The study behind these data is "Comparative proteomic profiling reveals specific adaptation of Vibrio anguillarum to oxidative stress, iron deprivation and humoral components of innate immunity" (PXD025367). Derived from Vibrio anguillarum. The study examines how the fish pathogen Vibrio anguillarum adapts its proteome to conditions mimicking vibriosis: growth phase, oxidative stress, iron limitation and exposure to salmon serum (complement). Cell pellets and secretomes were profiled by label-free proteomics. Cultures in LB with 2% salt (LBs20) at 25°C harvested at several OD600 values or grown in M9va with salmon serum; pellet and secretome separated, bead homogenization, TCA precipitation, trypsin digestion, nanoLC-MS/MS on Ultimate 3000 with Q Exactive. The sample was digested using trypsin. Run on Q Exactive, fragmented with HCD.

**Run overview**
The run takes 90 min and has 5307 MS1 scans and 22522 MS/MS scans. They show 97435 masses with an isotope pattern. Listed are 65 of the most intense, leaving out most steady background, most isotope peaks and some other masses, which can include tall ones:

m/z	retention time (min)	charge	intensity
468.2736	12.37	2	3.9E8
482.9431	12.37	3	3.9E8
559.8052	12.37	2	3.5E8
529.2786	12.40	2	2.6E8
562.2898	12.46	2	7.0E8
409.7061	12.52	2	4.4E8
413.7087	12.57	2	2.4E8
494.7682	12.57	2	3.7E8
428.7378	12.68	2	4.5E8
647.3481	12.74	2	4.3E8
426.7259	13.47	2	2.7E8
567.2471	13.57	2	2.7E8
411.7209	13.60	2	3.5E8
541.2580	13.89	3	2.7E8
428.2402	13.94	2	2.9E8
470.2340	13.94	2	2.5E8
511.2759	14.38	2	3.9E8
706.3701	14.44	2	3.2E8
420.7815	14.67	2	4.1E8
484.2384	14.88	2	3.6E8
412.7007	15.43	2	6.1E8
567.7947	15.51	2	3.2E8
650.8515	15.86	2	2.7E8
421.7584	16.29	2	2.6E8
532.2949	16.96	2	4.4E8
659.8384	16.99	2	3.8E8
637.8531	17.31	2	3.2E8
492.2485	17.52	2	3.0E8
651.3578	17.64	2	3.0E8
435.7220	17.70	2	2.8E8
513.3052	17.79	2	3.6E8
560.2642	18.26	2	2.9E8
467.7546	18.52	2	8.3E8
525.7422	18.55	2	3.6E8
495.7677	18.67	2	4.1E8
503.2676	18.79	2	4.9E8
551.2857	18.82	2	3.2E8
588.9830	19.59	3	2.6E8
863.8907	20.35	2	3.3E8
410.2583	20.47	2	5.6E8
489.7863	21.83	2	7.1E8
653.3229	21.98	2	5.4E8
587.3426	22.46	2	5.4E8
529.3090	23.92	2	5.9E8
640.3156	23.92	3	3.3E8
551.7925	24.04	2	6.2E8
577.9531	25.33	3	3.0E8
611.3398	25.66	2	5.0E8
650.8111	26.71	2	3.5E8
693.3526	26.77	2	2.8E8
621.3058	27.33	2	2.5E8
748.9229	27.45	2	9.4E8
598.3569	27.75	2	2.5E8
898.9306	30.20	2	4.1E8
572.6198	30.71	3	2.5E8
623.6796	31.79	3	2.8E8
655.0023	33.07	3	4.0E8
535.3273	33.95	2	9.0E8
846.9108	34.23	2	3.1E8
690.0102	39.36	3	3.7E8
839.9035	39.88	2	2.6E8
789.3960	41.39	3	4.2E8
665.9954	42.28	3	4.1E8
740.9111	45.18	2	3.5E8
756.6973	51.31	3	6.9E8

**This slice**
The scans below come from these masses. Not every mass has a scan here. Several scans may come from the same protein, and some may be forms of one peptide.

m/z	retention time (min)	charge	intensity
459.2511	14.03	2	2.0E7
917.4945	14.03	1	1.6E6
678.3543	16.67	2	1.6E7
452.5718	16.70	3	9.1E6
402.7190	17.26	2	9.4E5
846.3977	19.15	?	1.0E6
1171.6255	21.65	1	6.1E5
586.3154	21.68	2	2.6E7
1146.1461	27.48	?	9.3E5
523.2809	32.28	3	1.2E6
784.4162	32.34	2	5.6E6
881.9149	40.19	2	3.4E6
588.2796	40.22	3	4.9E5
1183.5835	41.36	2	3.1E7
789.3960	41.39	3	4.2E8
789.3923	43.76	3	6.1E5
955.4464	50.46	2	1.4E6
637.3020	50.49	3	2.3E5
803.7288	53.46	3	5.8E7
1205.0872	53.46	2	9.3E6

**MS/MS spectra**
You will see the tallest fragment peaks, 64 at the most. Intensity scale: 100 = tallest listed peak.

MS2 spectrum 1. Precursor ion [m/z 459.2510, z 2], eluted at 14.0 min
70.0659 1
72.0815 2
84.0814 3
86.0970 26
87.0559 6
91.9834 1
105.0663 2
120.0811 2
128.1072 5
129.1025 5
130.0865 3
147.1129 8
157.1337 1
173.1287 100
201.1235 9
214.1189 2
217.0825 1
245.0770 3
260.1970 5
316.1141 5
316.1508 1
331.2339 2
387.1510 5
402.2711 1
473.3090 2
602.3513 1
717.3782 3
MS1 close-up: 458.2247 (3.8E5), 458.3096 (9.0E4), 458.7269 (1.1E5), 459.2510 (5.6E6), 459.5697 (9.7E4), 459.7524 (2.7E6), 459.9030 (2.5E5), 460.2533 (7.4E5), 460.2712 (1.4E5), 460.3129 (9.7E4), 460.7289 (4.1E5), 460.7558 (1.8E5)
Hits:
  SIDEAAAIK, high, 99%
Matched peaks:
147.1129,y1 +K
260.1970,y2 +I
331.2339,y3 +A
402.2711,y4 +A
473.3090,y5 +A
602.3513,y6 +E
717.3782,y7 +D
201.1235,b2 +SI
316.1508,b3 +D
129.1025,y1-H2O
130.0865,y1-NH3
173.1287,a2
214.1189,AAA internal
217.0825,DE-CO internal
245.0770,DE internal
316.1141,DEA internal
387.1510,DEAA internal
84.0814,imm(K-NH3)
86.0970,imm(L/I)

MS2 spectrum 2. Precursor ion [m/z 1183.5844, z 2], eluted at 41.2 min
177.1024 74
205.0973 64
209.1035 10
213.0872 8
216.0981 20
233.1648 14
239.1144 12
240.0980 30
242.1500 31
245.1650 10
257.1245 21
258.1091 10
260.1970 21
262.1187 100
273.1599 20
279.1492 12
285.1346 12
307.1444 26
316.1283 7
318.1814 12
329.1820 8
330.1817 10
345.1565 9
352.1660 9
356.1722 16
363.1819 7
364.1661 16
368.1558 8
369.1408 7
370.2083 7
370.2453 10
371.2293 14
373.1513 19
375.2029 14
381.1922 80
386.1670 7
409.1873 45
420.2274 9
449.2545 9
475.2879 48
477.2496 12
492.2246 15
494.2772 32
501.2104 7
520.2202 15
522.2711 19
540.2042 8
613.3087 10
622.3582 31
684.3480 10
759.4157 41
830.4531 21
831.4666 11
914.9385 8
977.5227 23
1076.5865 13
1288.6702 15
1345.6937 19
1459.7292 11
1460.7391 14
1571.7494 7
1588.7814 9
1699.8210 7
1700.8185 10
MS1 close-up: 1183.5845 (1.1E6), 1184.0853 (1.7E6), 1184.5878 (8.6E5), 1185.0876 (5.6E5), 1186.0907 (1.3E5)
Hits:
  GFGFIQQENGPDVFAHFSQIK, high, 99%
Matched peaks:
260.1970,y2 +IK
475.2879,y4 +SQ
622.3582,y5 +F
759.4157,y6 +H
830.4531,y7 +A
977.5227,y8 +F
1076.5865,y9 +V
1288.6702,y11 +PD
1345.6937,y12 +G
1459.7292,y13 +N
1588.7814,y14 +E
205.0973,b2 +GF
262.1187,b3 +G
409.1873,b4 +F
522.2711,b5 +I
370.2453,y3-H2O
371.2293,y3-NH3
1571.7494,y14-NH3
1699.8210,y15-NH3
177.1024,a2
381.1922,a4
494.2772,a5
209.1035,AH internal
213.0872,PD internal
216.0981,SQ internal
240.0980,QE-H2O internal
242.1500,IQ internal
257.1245,QQ internal
258.1091,QE internal
285.1346,HF internal
318.1814,GFI internal
329.1820,SQI internal
352.1660,FGF internal
356.1722,FAH internal
368.1558,QQE-H2O internal
370.2083,IQQ internal
386.1670,QQE internal
1460.7391,y13 isotope
1700.8185,y15-NH3 isotope

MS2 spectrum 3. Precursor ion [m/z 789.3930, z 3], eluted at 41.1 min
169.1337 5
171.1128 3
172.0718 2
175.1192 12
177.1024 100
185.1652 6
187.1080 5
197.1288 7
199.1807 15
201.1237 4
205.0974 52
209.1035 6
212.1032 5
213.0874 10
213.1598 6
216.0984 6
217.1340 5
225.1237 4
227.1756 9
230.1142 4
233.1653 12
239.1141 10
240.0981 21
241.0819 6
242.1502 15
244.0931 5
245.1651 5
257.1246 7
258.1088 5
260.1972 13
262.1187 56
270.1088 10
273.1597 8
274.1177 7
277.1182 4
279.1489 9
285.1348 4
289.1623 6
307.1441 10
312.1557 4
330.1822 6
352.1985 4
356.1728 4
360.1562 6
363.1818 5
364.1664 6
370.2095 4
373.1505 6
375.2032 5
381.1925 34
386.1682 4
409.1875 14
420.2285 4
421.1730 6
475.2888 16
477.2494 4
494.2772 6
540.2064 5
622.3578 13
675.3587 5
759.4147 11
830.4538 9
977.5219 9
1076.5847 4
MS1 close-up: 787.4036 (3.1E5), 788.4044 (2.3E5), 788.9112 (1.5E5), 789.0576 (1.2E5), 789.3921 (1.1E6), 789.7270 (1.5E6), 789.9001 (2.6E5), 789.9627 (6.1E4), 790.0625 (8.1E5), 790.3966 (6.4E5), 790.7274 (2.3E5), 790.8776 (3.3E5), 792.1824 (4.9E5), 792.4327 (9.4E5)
Same neutral mass as scan 2, at another charge and at about the same time. The peaks in common include that scan's b4, y2, y4, y5, y6, y7, y8 and y9.
Hits:
  GFGFIQQENGPDVFAHFSQIK, high, 99%
Matched peaks:
260.1972,y2 +IK
475.2888,y4 +SQ
622.3578,y5 +F
759.4147,y6 +H
830.4538,y7 +A
977.5219,y8 +F
1076.5847,y9 +V
205.0974,b2 +GF
262.1187,b3 +G
409.1875,b4 +F
177.1024,a2
381.1925,a4
172.0718,NG internal
209.1035,AH internal
213.0874,PD internal
216.0984,SQ internal
230.1142,QE-CO internal
240.0981,QE-H2O internal
242.1502,IQ internal
244.0931,EN internal
257.1246,QQ internal
258.1088,QE internal
270.1088,GPD internal
285.1348,HF internal
312.1557,PDV internal
356.1728,FAH internal
370.2095,IQQ internal
386.1682,QQE internal

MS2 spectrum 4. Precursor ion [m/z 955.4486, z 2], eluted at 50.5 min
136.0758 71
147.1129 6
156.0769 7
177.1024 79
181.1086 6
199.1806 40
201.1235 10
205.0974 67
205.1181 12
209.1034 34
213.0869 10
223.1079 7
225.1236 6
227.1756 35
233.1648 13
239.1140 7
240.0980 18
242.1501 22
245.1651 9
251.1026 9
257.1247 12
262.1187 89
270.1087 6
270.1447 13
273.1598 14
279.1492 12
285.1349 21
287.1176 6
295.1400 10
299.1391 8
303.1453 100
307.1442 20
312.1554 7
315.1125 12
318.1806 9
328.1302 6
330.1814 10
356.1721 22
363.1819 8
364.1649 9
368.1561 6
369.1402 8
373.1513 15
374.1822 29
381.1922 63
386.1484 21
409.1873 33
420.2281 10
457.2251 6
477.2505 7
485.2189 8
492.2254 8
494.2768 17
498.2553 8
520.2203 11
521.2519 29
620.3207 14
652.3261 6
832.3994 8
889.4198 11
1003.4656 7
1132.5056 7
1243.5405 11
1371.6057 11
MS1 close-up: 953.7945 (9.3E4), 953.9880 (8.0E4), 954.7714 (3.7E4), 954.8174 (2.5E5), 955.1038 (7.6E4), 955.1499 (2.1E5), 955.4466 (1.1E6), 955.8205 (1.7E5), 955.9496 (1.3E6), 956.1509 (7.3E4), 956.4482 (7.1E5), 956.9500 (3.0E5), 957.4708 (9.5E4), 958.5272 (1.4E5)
Relative to scan 2, this peptide measures about 456.27 Da lighter. Recurring here: scan 2's b2, b3 and b4. Moved by the same mass: that scan's y6 to 303.1453 (y2 here), y7 to 374.1822 (y3 here), y8 to 521.2519 (y4 here), y9 to 620.3207 (y5 here), y11 to 832.3994 (y7 here).
Hits:
  GFGFIQQENGPDVFAHF, high, 99%
Matched peaks:
303.1453,y2 +HF
374.1822,y3 +A
521.2519,y4 +F
620.3207,y5 +V
832.3994,y7 +PD
889.4198,y8 +G
1003.4656,y9 +N
1132.5056,y10 +E
205.0974,b2 +GF
262.1187,b3 +G
409.1873,b4 +F
285.1349,y2-H2O
356.1721,y3-H2O
1243.5405,y11-NH3
177.1024,a2
381.1922,a4
181.1086,AH-CO internal
209.1034,AH internal
213.0869,PD internal
242.1501,IQ internal
257.1247,QQ internal
270.1087,GPD internal
312.1554,PDV internal
318.1806,GFI internal

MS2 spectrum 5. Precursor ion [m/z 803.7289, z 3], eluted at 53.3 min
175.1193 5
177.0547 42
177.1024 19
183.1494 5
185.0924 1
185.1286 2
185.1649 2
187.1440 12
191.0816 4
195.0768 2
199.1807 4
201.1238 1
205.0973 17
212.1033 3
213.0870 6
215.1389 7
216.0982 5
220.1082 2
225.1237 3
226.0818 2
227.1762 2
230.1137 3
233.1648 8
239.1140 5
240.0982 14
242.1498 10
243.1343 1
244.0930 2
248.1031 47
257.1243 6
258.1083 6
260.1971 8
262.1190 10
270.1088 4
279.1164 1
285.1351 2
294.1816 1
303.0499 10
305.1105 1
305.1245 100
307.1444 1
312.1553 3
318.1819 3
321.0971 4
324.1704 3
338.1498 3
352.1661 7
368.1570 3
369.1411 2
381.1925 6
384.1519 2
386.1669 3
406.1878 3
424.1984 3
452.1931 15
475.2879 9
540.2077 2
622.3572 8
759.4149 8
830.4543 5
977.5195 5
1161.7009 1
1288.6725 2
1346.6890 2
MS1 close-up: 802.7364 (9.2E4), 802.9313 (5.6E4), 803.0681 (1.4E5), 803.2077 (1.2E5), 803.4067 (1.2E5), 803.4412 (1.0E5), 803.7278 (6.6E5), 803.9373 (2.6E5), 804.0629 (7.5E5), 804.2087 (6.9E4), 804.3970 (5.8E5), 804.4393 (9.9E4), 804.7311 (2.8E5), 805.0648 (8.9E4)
Compared with scan 3, this peptide measures about 43.01 Da heavier. The peaks in common include that scan's y2, y4, y5, y6, y7 and y8. Shifted by that mass: scan 3's b2 to 248.1031, b3 to 305.1245, b4 to 452.1931.
Hits:
  (carb)-GFGFIQQENGPDVFAHFSQIK, fairly high, 85%
Matched peaks:
260.1971,y2 +IK
475.2879,y4 +SQ
622.3572,y5 +F
759.4149,y6 +H
830.4543,y7 +A
977.5195,y8 +F
1288.6725,y11 +PDV
248.1031,b2 +(carb)-GF
305.1245,b3 +G
452.1931,b4 +F
220.1082,a2
424.1984,a4
177.1024,FG-CO internal
185.0924,PD-CO internal
205.0973,FG internal
213.0870,PD internal
216.0982,SQ internal
226.0818,EN-H2O internal
230.1137,QE-CO internal
240.0982,QE-H2O internal
242.1498,IQ internal
244.0930,EN internal
257.1243,QQ internal
258.1083,QE internal
270.1088,GPD internal
285.1351,HF internal
312.1553,PDV internal
318.1819,GFI internal
352.1661,FGF internal
368.1570,QQE-H2O internal
384.1519,NGPD internal
386.1669,QQE internal

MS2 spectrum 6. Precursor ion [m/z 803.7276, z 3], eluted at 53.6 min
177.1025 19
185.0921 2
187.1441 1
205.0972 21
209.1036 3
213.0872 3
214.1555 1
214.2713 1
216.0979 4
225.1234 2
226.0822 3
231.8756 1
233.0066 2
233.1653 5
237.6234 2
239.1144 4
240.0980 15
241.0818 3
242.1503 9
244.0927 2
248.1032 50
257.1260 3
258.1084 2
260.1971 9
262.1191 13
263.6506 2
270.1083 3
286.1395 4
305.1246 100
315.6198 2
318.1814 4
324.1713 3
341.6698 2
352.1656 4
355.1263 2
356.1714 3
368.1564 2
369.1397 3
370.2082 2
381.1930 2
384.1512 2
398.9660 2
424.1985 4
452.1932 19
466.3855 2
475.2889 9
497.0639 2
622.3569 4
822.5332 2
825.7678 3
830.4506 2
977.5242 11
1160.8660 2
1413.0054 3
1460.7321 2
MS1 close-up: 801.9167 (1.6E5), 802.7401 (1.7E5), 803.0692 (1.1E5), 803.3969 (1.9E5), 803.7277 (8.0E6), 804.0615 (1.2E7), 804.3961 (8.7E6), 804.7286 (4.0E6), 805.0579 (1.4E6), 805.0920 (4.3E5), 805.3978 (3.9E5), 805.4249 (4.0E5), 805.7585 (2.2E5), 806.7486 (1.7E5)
Hits:
  (carb)-GFGFIQQENGPDVFAHFSQIK, very low, 35%
Matched peaks:
260.1971,y2 +IK
475.2889,y4 +SQ
622.3569,y5 +F
830.4506,y7 +AH
977.5242,y8 +F
248.1032,b2 +(carb)-GF
305.1246,b3 +G
452.1932,b4 +F
424.1985,a4
177.1025,FG-CO internal
185.0921,PD-CO internal
205.0972,FG internal
209.1036,AH internal
213.0872,PD internal
214.1555,IQ-CO internal
216.0979,SQ internal
226.0822,EN-H2O internal
240.0980,QE-H2O internal
242.1503,IQ internal
244.0927,EN internal
257.1260,QQ internal
258.1084,QE internal
270.1083,GPD internal
318.1814,GFI internal
352.1656,FGF internal
356.1714,FAH internal
370.2082,IQQ internal
384.1512,NGPD internal

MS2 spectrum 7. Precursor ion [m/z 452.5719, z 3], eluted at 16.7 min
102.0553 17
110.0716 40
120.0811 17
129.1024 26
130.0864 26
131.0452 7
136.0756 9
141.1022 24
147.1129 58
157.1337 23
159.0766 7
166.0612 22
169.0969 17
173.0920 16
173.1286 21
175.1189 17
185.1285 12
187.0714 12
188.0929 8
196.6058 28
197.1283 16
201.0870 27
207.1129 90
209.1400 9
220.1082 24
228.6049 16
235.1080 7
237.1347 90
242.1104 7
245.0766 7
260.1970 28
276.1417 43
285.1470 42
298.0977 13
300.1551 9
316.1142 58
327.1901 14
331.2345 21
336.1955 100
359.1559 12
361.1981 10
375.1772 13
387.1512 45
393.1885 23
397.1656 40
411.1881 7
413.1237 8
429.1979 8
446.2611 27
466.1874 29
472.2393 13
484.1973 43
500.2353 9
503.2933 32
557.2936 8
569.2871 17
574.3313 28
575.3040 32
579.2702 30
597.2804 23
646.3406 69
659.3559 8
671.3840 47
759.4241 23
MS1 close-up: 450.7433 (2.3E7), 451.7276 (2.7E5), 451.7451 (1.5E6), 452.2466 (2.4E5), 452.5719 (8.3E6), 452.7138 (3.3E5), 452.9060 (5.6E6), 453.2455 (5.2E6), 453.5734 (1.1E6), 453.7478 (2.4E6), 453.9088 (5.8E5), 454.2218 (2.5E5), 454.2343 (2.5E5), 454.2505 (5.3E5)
Hits:
  VHC(cam)SILAEDAIK, high, 99%
Matched peaks:
147.1129,y1 +K
260.1970,y2 +I
331.2345,y3 +A
446.2611,y4 +D
575.3040,y5 +E
646.3406,y6 +A
759.4241,y7 +L
237.1347,b2 +VH
397.1656,b3 +C(cam)
484.1973,b4 +S
597.2804,b5 +I
129.1024,y1-H2O
130.0864,y1-NH3
557.2936,y5-H2O
466.1874,b4-H2O
579.2702,b5-H2O
209.1400,a2
569.2871,a5
300.1551,DAI internal
316.1142,AED internal
387.1512,AEDA internal
429.1979,LAED internal
102.0553,imm(E)
110.0716,imm(H)

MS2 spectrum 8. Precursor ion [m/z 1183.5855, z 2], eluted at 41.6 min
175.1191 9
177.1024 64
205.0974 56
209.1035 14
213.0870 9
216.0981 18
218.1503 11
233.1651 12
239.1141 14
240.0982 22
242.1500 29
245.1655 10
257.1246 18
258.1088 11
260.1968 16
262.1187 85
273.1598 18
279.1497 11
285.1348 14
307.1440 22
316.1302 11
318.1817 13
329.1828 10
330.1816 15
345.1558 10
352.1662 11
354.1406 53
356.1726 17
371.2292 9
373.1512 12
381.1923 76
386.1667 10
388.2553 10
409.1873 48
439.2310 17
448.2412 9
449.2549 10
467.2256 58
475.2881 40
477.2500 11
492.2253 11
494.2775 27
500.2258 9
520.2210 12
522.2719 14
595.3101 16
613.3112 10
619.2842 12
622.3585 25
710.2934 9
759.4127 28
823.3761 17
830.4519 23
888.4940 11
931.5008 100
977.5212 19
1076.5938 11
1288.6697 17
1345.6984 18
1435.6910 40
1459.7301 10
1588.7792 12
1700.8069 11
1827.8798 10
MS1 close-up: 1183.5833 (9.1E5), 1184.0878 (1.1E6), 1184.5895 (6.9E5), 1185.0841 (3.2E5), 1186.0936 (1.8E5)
Same neutral mass as scan 3, at another charge and at about the same time. The peaks in common include scan 3's b4, y2, y4, y5, y6, y7, y8 and y9.
Hits:
  GFGFIQQENGPDVFAHFSQIK, high, 99%
Matched peaks:
260.1968,y2 +IK
388.2553,y3 +Q
475.2881,y4 +S
622.3585,y5 +F
759.4127,y6 +H
830.4519,y7 +A
977.5212,y8 +F
1076.5938,y9 +V
1288.6697,y11 +PD
1345.6984,y12 +G
1459.7301,y13 +N
1588.7792,y14 +E
205.0974,b2 +GF
262.1187,b3 +G
409.1873,b4 +F
522.2719,b5 +I
371.2292,y3-NH3
1827.8798,y16-NH3
177.1024,a2
381.1923,a4
494.2775,a5
318.1817,GFI internal
329.1828,SQI internal
352.1662,FGF internal
356.1726,FAH internal
386.1667,QQE internal
500.2258,HFSQ internal

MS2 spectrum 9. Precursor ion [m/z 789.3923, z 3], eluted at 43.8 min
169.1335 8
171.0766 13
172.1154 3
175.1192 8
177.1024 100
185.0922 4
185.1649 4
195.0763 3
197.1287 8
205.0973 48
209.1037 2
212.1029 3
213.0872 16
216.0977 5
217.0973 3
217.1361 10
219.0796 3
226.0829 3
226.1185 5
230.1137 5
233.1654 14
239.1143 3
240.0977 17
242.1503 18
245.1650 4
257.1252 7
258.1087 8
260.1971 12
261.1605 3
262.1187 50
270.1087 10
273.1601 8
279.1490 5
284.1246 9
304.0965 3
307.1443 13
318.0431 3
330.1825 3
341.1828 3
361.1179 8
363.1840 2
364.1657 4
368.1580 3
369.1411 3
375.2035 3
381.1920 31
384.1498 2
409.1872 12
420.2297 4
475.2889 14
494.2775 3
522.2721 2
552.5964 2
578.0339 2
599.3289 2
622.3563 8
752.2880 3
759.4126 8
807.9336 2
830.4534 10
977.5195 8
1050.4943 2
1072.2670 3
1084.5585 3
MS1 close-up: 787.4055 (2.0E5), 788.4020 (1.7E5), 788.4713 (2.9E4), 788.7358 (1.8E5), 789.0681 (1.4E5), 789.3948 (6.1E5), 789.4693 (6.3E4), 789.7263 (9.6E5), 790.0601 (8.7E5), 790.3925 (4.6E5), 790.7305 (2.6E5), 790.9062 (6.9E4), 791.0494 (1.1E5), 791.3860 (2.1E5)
The same neutral mass as scan 2, in a different charge state, but 3 min later. Shared peaks include scan 2's b4, b5, y2, y4, y5, y6, y7 and y8.
Hits:
  GFGFIQQENGPDVFAHFSQIK, high, 99%
Matched peaks:
260.1971,y2 +IK
475.2889,y4 +SQ
622.3563,y5 +F
759.4126,y6 +H
830.4534,y7 +A
977.5195,y8 +F
205.0973,b2 +GF
262.1187,b3 +G
409.1872,b4 +F
522.2721,b5 +I
177.1024,a2
381.1920,a4
494.2775,a5
185.0922,PD-CO internal
209.1037,AH internal
213.0872,PD internal
216.0977,SQ internal
230.1137,QE-CO internal
233.1654,FI-CO internal
240.0977,QE-H2O internal
242.1503,IQ internal
257.1252,QQ internal
258.1087,QE internal
261.1605,FI internal
270.1087,GPD internal
384.1498,NGPD internal

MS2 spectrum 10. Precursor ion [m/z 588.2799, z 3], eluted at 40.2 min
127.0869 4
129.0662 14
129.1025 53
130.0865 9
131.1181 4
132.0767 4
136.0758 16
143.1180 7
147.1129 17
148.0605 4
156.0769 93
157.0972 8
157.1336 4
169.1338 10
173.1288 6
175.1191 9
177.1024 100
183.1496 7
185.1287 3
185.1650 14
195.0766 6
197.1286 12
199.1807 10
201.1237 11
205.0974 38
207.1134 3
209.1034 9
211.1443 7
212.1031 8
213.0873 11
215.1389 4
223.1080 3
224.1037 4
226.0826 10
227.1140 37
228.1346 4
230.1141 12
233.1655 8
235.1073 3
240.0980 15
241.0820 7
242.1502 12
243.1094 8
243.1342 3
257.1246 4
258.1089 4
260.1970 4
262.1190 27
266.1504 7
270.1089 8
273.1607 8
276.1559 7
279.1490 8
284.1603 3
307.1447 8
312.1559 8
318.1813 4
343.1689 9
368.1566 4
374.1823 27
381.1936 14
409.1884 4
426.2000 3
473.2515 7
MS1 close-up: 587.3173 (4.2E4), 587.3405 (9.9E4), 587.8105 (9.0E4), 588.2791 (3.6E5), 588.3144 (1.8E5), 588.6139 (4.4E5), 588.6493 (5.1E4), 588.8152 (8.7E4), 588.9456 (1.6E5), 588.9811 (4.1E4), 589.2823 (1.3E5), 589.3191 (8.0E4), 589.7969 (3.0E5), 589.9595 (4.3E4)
Compared with scan 4, this peptide measures about 147.06 Da lighter. Shared peaks include scan 4's b2, b3 and b4. Moved by the same mass: that scan's y2 to 156.0769 (y1 here), y3 to 227.1140 (y2 here), y4 to 374.1823 (y3 here), y5 to 473.2515 (y4 here).
Hits:
  GFGFIQQENGPDVFAH, high, 99%
Matched peaks:
156.0769,y1 +H
227.1140,y2 +A
374.1823,y3 +F
473.2515,y4 +V
343.1689,y6++ +PD
205.0974,b2 +GF
262.1190,b3 +G
409.1884,b4 +F
209.1034,y2-H2O
177.1024,a2
381.1936,a4
213.0873,PD internal
230.1141,QE-CO internal
240.0980,QE-H2O internal
242.1502,IQ internal
257.1246,QQ internal
258.1089,QE internal
270.1089,GPD internal
312.1559,PDV internal
318.1813,GFI internal

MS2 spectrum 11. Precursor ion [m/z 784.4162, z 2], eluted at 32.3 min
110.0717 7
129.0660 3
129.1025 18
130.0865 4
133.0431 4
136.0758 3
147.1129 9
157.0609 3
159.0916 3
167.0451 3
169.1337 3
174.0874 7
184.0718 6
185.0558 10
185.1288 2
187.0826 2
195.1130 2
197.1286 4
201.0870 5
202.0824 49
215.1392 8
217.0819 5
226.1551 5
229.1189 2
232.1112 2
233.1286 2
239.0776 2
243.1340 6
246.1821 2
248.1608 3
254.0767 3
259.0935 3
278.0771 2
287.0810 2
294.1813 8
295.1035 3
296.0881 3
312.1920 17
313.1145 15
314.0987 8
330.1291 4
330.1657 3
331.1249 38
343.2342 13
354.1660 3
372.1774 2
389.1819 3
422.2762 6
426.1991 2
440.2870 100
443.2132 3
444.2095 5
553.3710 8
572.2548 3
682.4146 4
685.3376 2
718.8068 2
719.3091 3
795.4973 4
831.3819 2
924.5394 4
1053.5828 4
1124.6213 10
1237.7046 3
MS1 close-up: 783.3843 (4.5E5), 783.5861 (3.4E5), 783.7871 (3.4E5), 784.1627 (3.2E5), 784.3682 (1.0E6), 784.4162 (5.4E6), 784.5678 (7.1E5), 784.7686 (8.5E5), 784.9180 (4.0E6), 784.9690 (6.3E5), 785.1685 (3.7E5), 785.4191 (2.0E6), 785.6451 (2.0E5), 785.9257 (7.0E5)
Hits:
  NSEIAEELELPPVK, high, 99%
Matched peaks:
147.1129,y1 +K
246.1821,y2 +V
343.2342,y3 +P
440.2870,y4 +P
553.3710,y5 +L
682.4146,y6 +E
795.4973,y7 +L
924.5394,y8 +E
1053.5828,y9 +E
1124.6213,y10 +A
1237.7046,y11 +I
202.0824,b2 +NS
331.1249,b3 +E
444.2095,b4 +I
129.1025,y1-H2O
130.0865,y1-NH3
422.2762,y4-H2O
184.0718,b2-H2O
185.0558,b2-NH3
313.1145,b3-H2O
314.0987,b3-NH3
426.1991,b4-H2O
174.0874,a2
169.1337,PV-CO internal
185.1288,IA internal
195.1130,PP internal
197.1286,PV internal
201.0870,AE internal
215.1392,EI-CO internal
217.0819,SE internal
243.1340,EI internal
259.0935,EE internal
294.1813,PPV internal
330.1291,AEE internal
330.1657,SEI internal
354.1660,EEL-H2O internal
372.1774,EEL internal
443.2132,EIAE internal

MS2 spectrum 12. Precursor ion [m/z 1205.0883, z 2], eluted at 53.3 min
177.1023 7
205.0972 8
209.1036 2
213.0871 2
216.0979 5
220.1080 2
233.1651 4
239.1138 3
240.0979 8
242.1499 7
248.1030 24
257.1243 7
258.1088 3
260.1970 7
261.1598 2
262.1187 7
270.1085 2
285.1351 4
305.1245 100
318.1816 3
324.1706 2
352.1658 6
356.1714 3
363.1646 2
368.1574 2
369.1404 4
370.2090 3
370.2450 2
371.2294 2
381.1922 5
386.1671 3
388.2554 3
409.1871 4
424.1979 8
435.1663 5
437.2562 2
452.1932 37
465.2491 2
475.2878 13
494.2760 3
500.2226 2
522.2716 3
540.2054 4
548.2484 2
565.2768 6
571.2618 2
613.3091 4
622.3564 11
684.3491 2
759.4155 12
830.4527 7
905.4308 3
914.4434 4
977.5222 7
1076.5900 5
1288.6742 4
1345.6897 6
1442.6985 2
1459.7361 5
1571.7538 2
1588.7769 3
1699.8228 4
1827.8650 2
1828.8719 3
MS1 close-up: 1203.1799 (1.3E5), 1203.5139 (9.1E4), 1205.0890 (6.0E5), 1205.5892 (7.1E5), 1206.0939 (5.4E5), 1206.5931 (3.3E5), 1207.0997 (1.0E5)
Same neutral mass as scan 5, at another charge and at about the same time. Recurring here: scan 5's b4, y2, y4, y5, y6, y7, y8 and y11.
Hits:
  (carb)-GFGFIQQENGPDVFAHFSQIK, fairly high, 90%
Matched peaks:
260.1970,y2 +IK
388.2554,y3 +Q
475.2878,y4 +S
622.3564,y5 +F
759.4155,y6 +H
830.4527,y7 +A
977.5222,y8 +F
1076.5900,y9 +V
1288.6742,y11 +PD
1345.6897,y12 +G
1459.7361,y13 +N
1588.7769,y14 +E
248.1030,b2 +(carb)-GF
305.1245,b3 +G
452.1932,b4 +F
565.2768,b5 +I
370.2450,y3-H2O
371.2294,y3-NH3
1442.6985,y13-NH3
1571.7538,y14-NH3
1699.8228,y15-NH3
1827.8650,y16-NH3
914.4434,y16-NH3++
220.1080,a2
424.1979,a4
177.1023,FG-CO internal
205.0972,FG internal
209.1036,AH internal
213.0871,PD internal
216.0979,SQ internal
233.1651,FI-CO internal
240.0979,QE-H2O internal
242.1499,IQ internal
257.1243,QQ internal
258.1088,QE internal
261.1598,FI internal
270.1085,GPD internal
285.1351,HF internal
318.1816,GFI internal
352.1658,FGF internal
356.1714,FAH internal
363.1646,FSQ internal
368.1574,QQE-H2O internal
370.2090,IQQ internal
386.1671,QQE internal
465.2491,FGFI internal
500.2226,HFSQ internal
1828.8719,y16-NH3 isotope

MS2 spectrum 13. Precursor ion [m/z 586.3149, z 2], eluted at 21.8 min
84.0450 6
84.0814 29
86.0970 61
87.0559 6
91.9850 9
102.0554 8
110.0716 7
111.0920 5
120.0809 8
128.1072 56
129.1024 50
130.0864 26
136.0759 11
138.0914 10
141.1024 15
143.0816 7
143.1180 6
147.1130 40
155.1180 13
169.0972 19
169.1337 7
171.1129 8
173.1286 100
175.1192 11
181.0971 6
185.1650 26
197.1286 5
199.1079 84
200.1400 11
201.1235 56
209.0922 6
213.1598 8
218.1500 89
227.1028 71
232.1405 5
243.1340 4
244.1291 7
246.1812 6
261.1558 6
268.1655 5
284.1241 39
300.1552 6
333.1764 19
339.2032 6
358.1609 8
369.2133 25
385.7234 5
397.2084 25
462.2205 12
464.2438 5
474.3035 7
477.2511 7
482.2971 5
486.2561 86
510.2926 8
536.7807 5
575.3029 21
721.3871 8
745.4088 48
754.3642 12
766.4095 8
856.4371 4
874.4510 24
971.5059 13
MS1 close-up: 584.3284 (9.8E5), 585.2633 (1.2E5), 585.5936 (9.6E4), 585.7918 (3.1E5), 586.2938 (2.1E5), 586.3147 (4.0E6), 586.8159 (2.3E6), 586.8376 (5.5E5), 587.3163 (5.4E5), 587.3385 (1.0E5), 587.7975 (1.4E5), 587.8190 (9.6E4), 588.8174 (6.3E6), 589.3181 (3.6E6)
Hits:
  VTPEGIIEDAK, high, 99%
Matched peaks:
147.1130,y1 +K
218.1500,y2 +A
333.1764,y3 +D
462.2205,y4 +E
575.3029,y5 +I
745.4088,y7 +GI
874.4510,y8 +E
971.5059,y9 +P
486.2561,y9++
536.7807,y10++ +T
201.1235,b2 +VT
129.1024,y1-H2O
130.0864,y1-NH3
200.1400,y2-H2O
856.4371,y8-H2O
477.2511,y9-H2O++
173.1286,a2
143.1180,GI-CO internal
171.1129,GI internal
181.0971,TP-H2O internal
199.1079,TP internal
209.0922,PE-H2O internal
227.1028,PE internal
243.1340,IE internal
284.1241,PEG internal
300.1552,EGI internal
358.1609,IED internal
397.2084,PEGI internal
510.2926,PEGII internal
84.0450,imm(E-H2O)
84.0814,imm(K-NH3)
86.0970,imm(L/I)
102.0554,imm(E)

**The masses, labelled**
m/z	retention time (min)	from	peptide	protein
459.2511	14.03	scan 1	SIDEAAAIK	iscU
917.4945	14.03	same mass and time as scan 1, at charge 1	SIDEAAAIK	iscU
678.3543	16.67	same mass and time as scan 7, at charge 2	VHC(cam)SILAEDAIK	iscU
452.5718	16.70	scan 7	VHC(cam)SILAEDAIK	iscU
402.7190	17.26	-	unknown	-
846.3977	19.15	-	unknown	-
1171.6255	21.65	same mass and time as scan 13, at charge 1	VTPEGIIEDAK	iscU
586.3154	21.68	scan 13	VTPEGIIEDAK	iscU
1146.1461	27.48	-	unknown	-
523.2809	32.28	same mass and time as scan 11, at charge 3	NSEIAEELELPPVK	iscU
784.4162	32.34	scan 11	NSEIAEELELPPVK	iscU
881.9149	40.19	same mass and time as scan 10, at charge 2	GFGFIQQENGPDVFAH	Cold-shock protein (A0A191W917)
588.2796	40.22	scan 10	GFGFIQQENGPDVFAH	Cold-shock protein (A0A191W917)
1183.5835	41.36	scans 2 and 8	GFGFIQQENGPDVFAHFSQIK	Cold-shock protein (A0A191W917)
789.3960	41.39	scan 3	GFGFIQQENGPDVFAHFSQIK	Cold-shock protein (A0A191W917)
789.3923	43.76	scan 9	GFGFIQQENGPDVFAHFSQIK	Cold-shock protein (A0A191W917)
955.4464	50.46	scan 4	GFGFIQQENGPDVFAHF	Cold-shock protein (A0A191W917)
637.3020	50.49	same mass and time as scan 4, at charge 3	GFGFIQQENGPDVFAHF	Cold-shock protein (A0A191W917)
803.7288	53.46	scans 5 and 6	(carb)-GFGFIQQENGPDVFAHFSQIK	Cold-shock protein (A0A191W917)
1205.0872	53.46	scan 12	(carb)-GFGFIQQENGPDVFAHFSQIK	Cold-shock protein (A0A191W917)

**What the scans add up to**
- Scans 1, 7, 11 and 13: 4 peptides of Iron-sulfur cluster assembly scaffold protein IscU (iscU, A0A191W202). These scans cover residues 47-57 and 81-115 of its 127 residues.
- Scans 2, 3, 4, 5, 8, 9, 10 and 12: 3 peptides of Cold-shock protein (DYL72_21195, A0A191W917). These scans cover residues 17-37 of its 69 residues. Scan 6 may belong here too.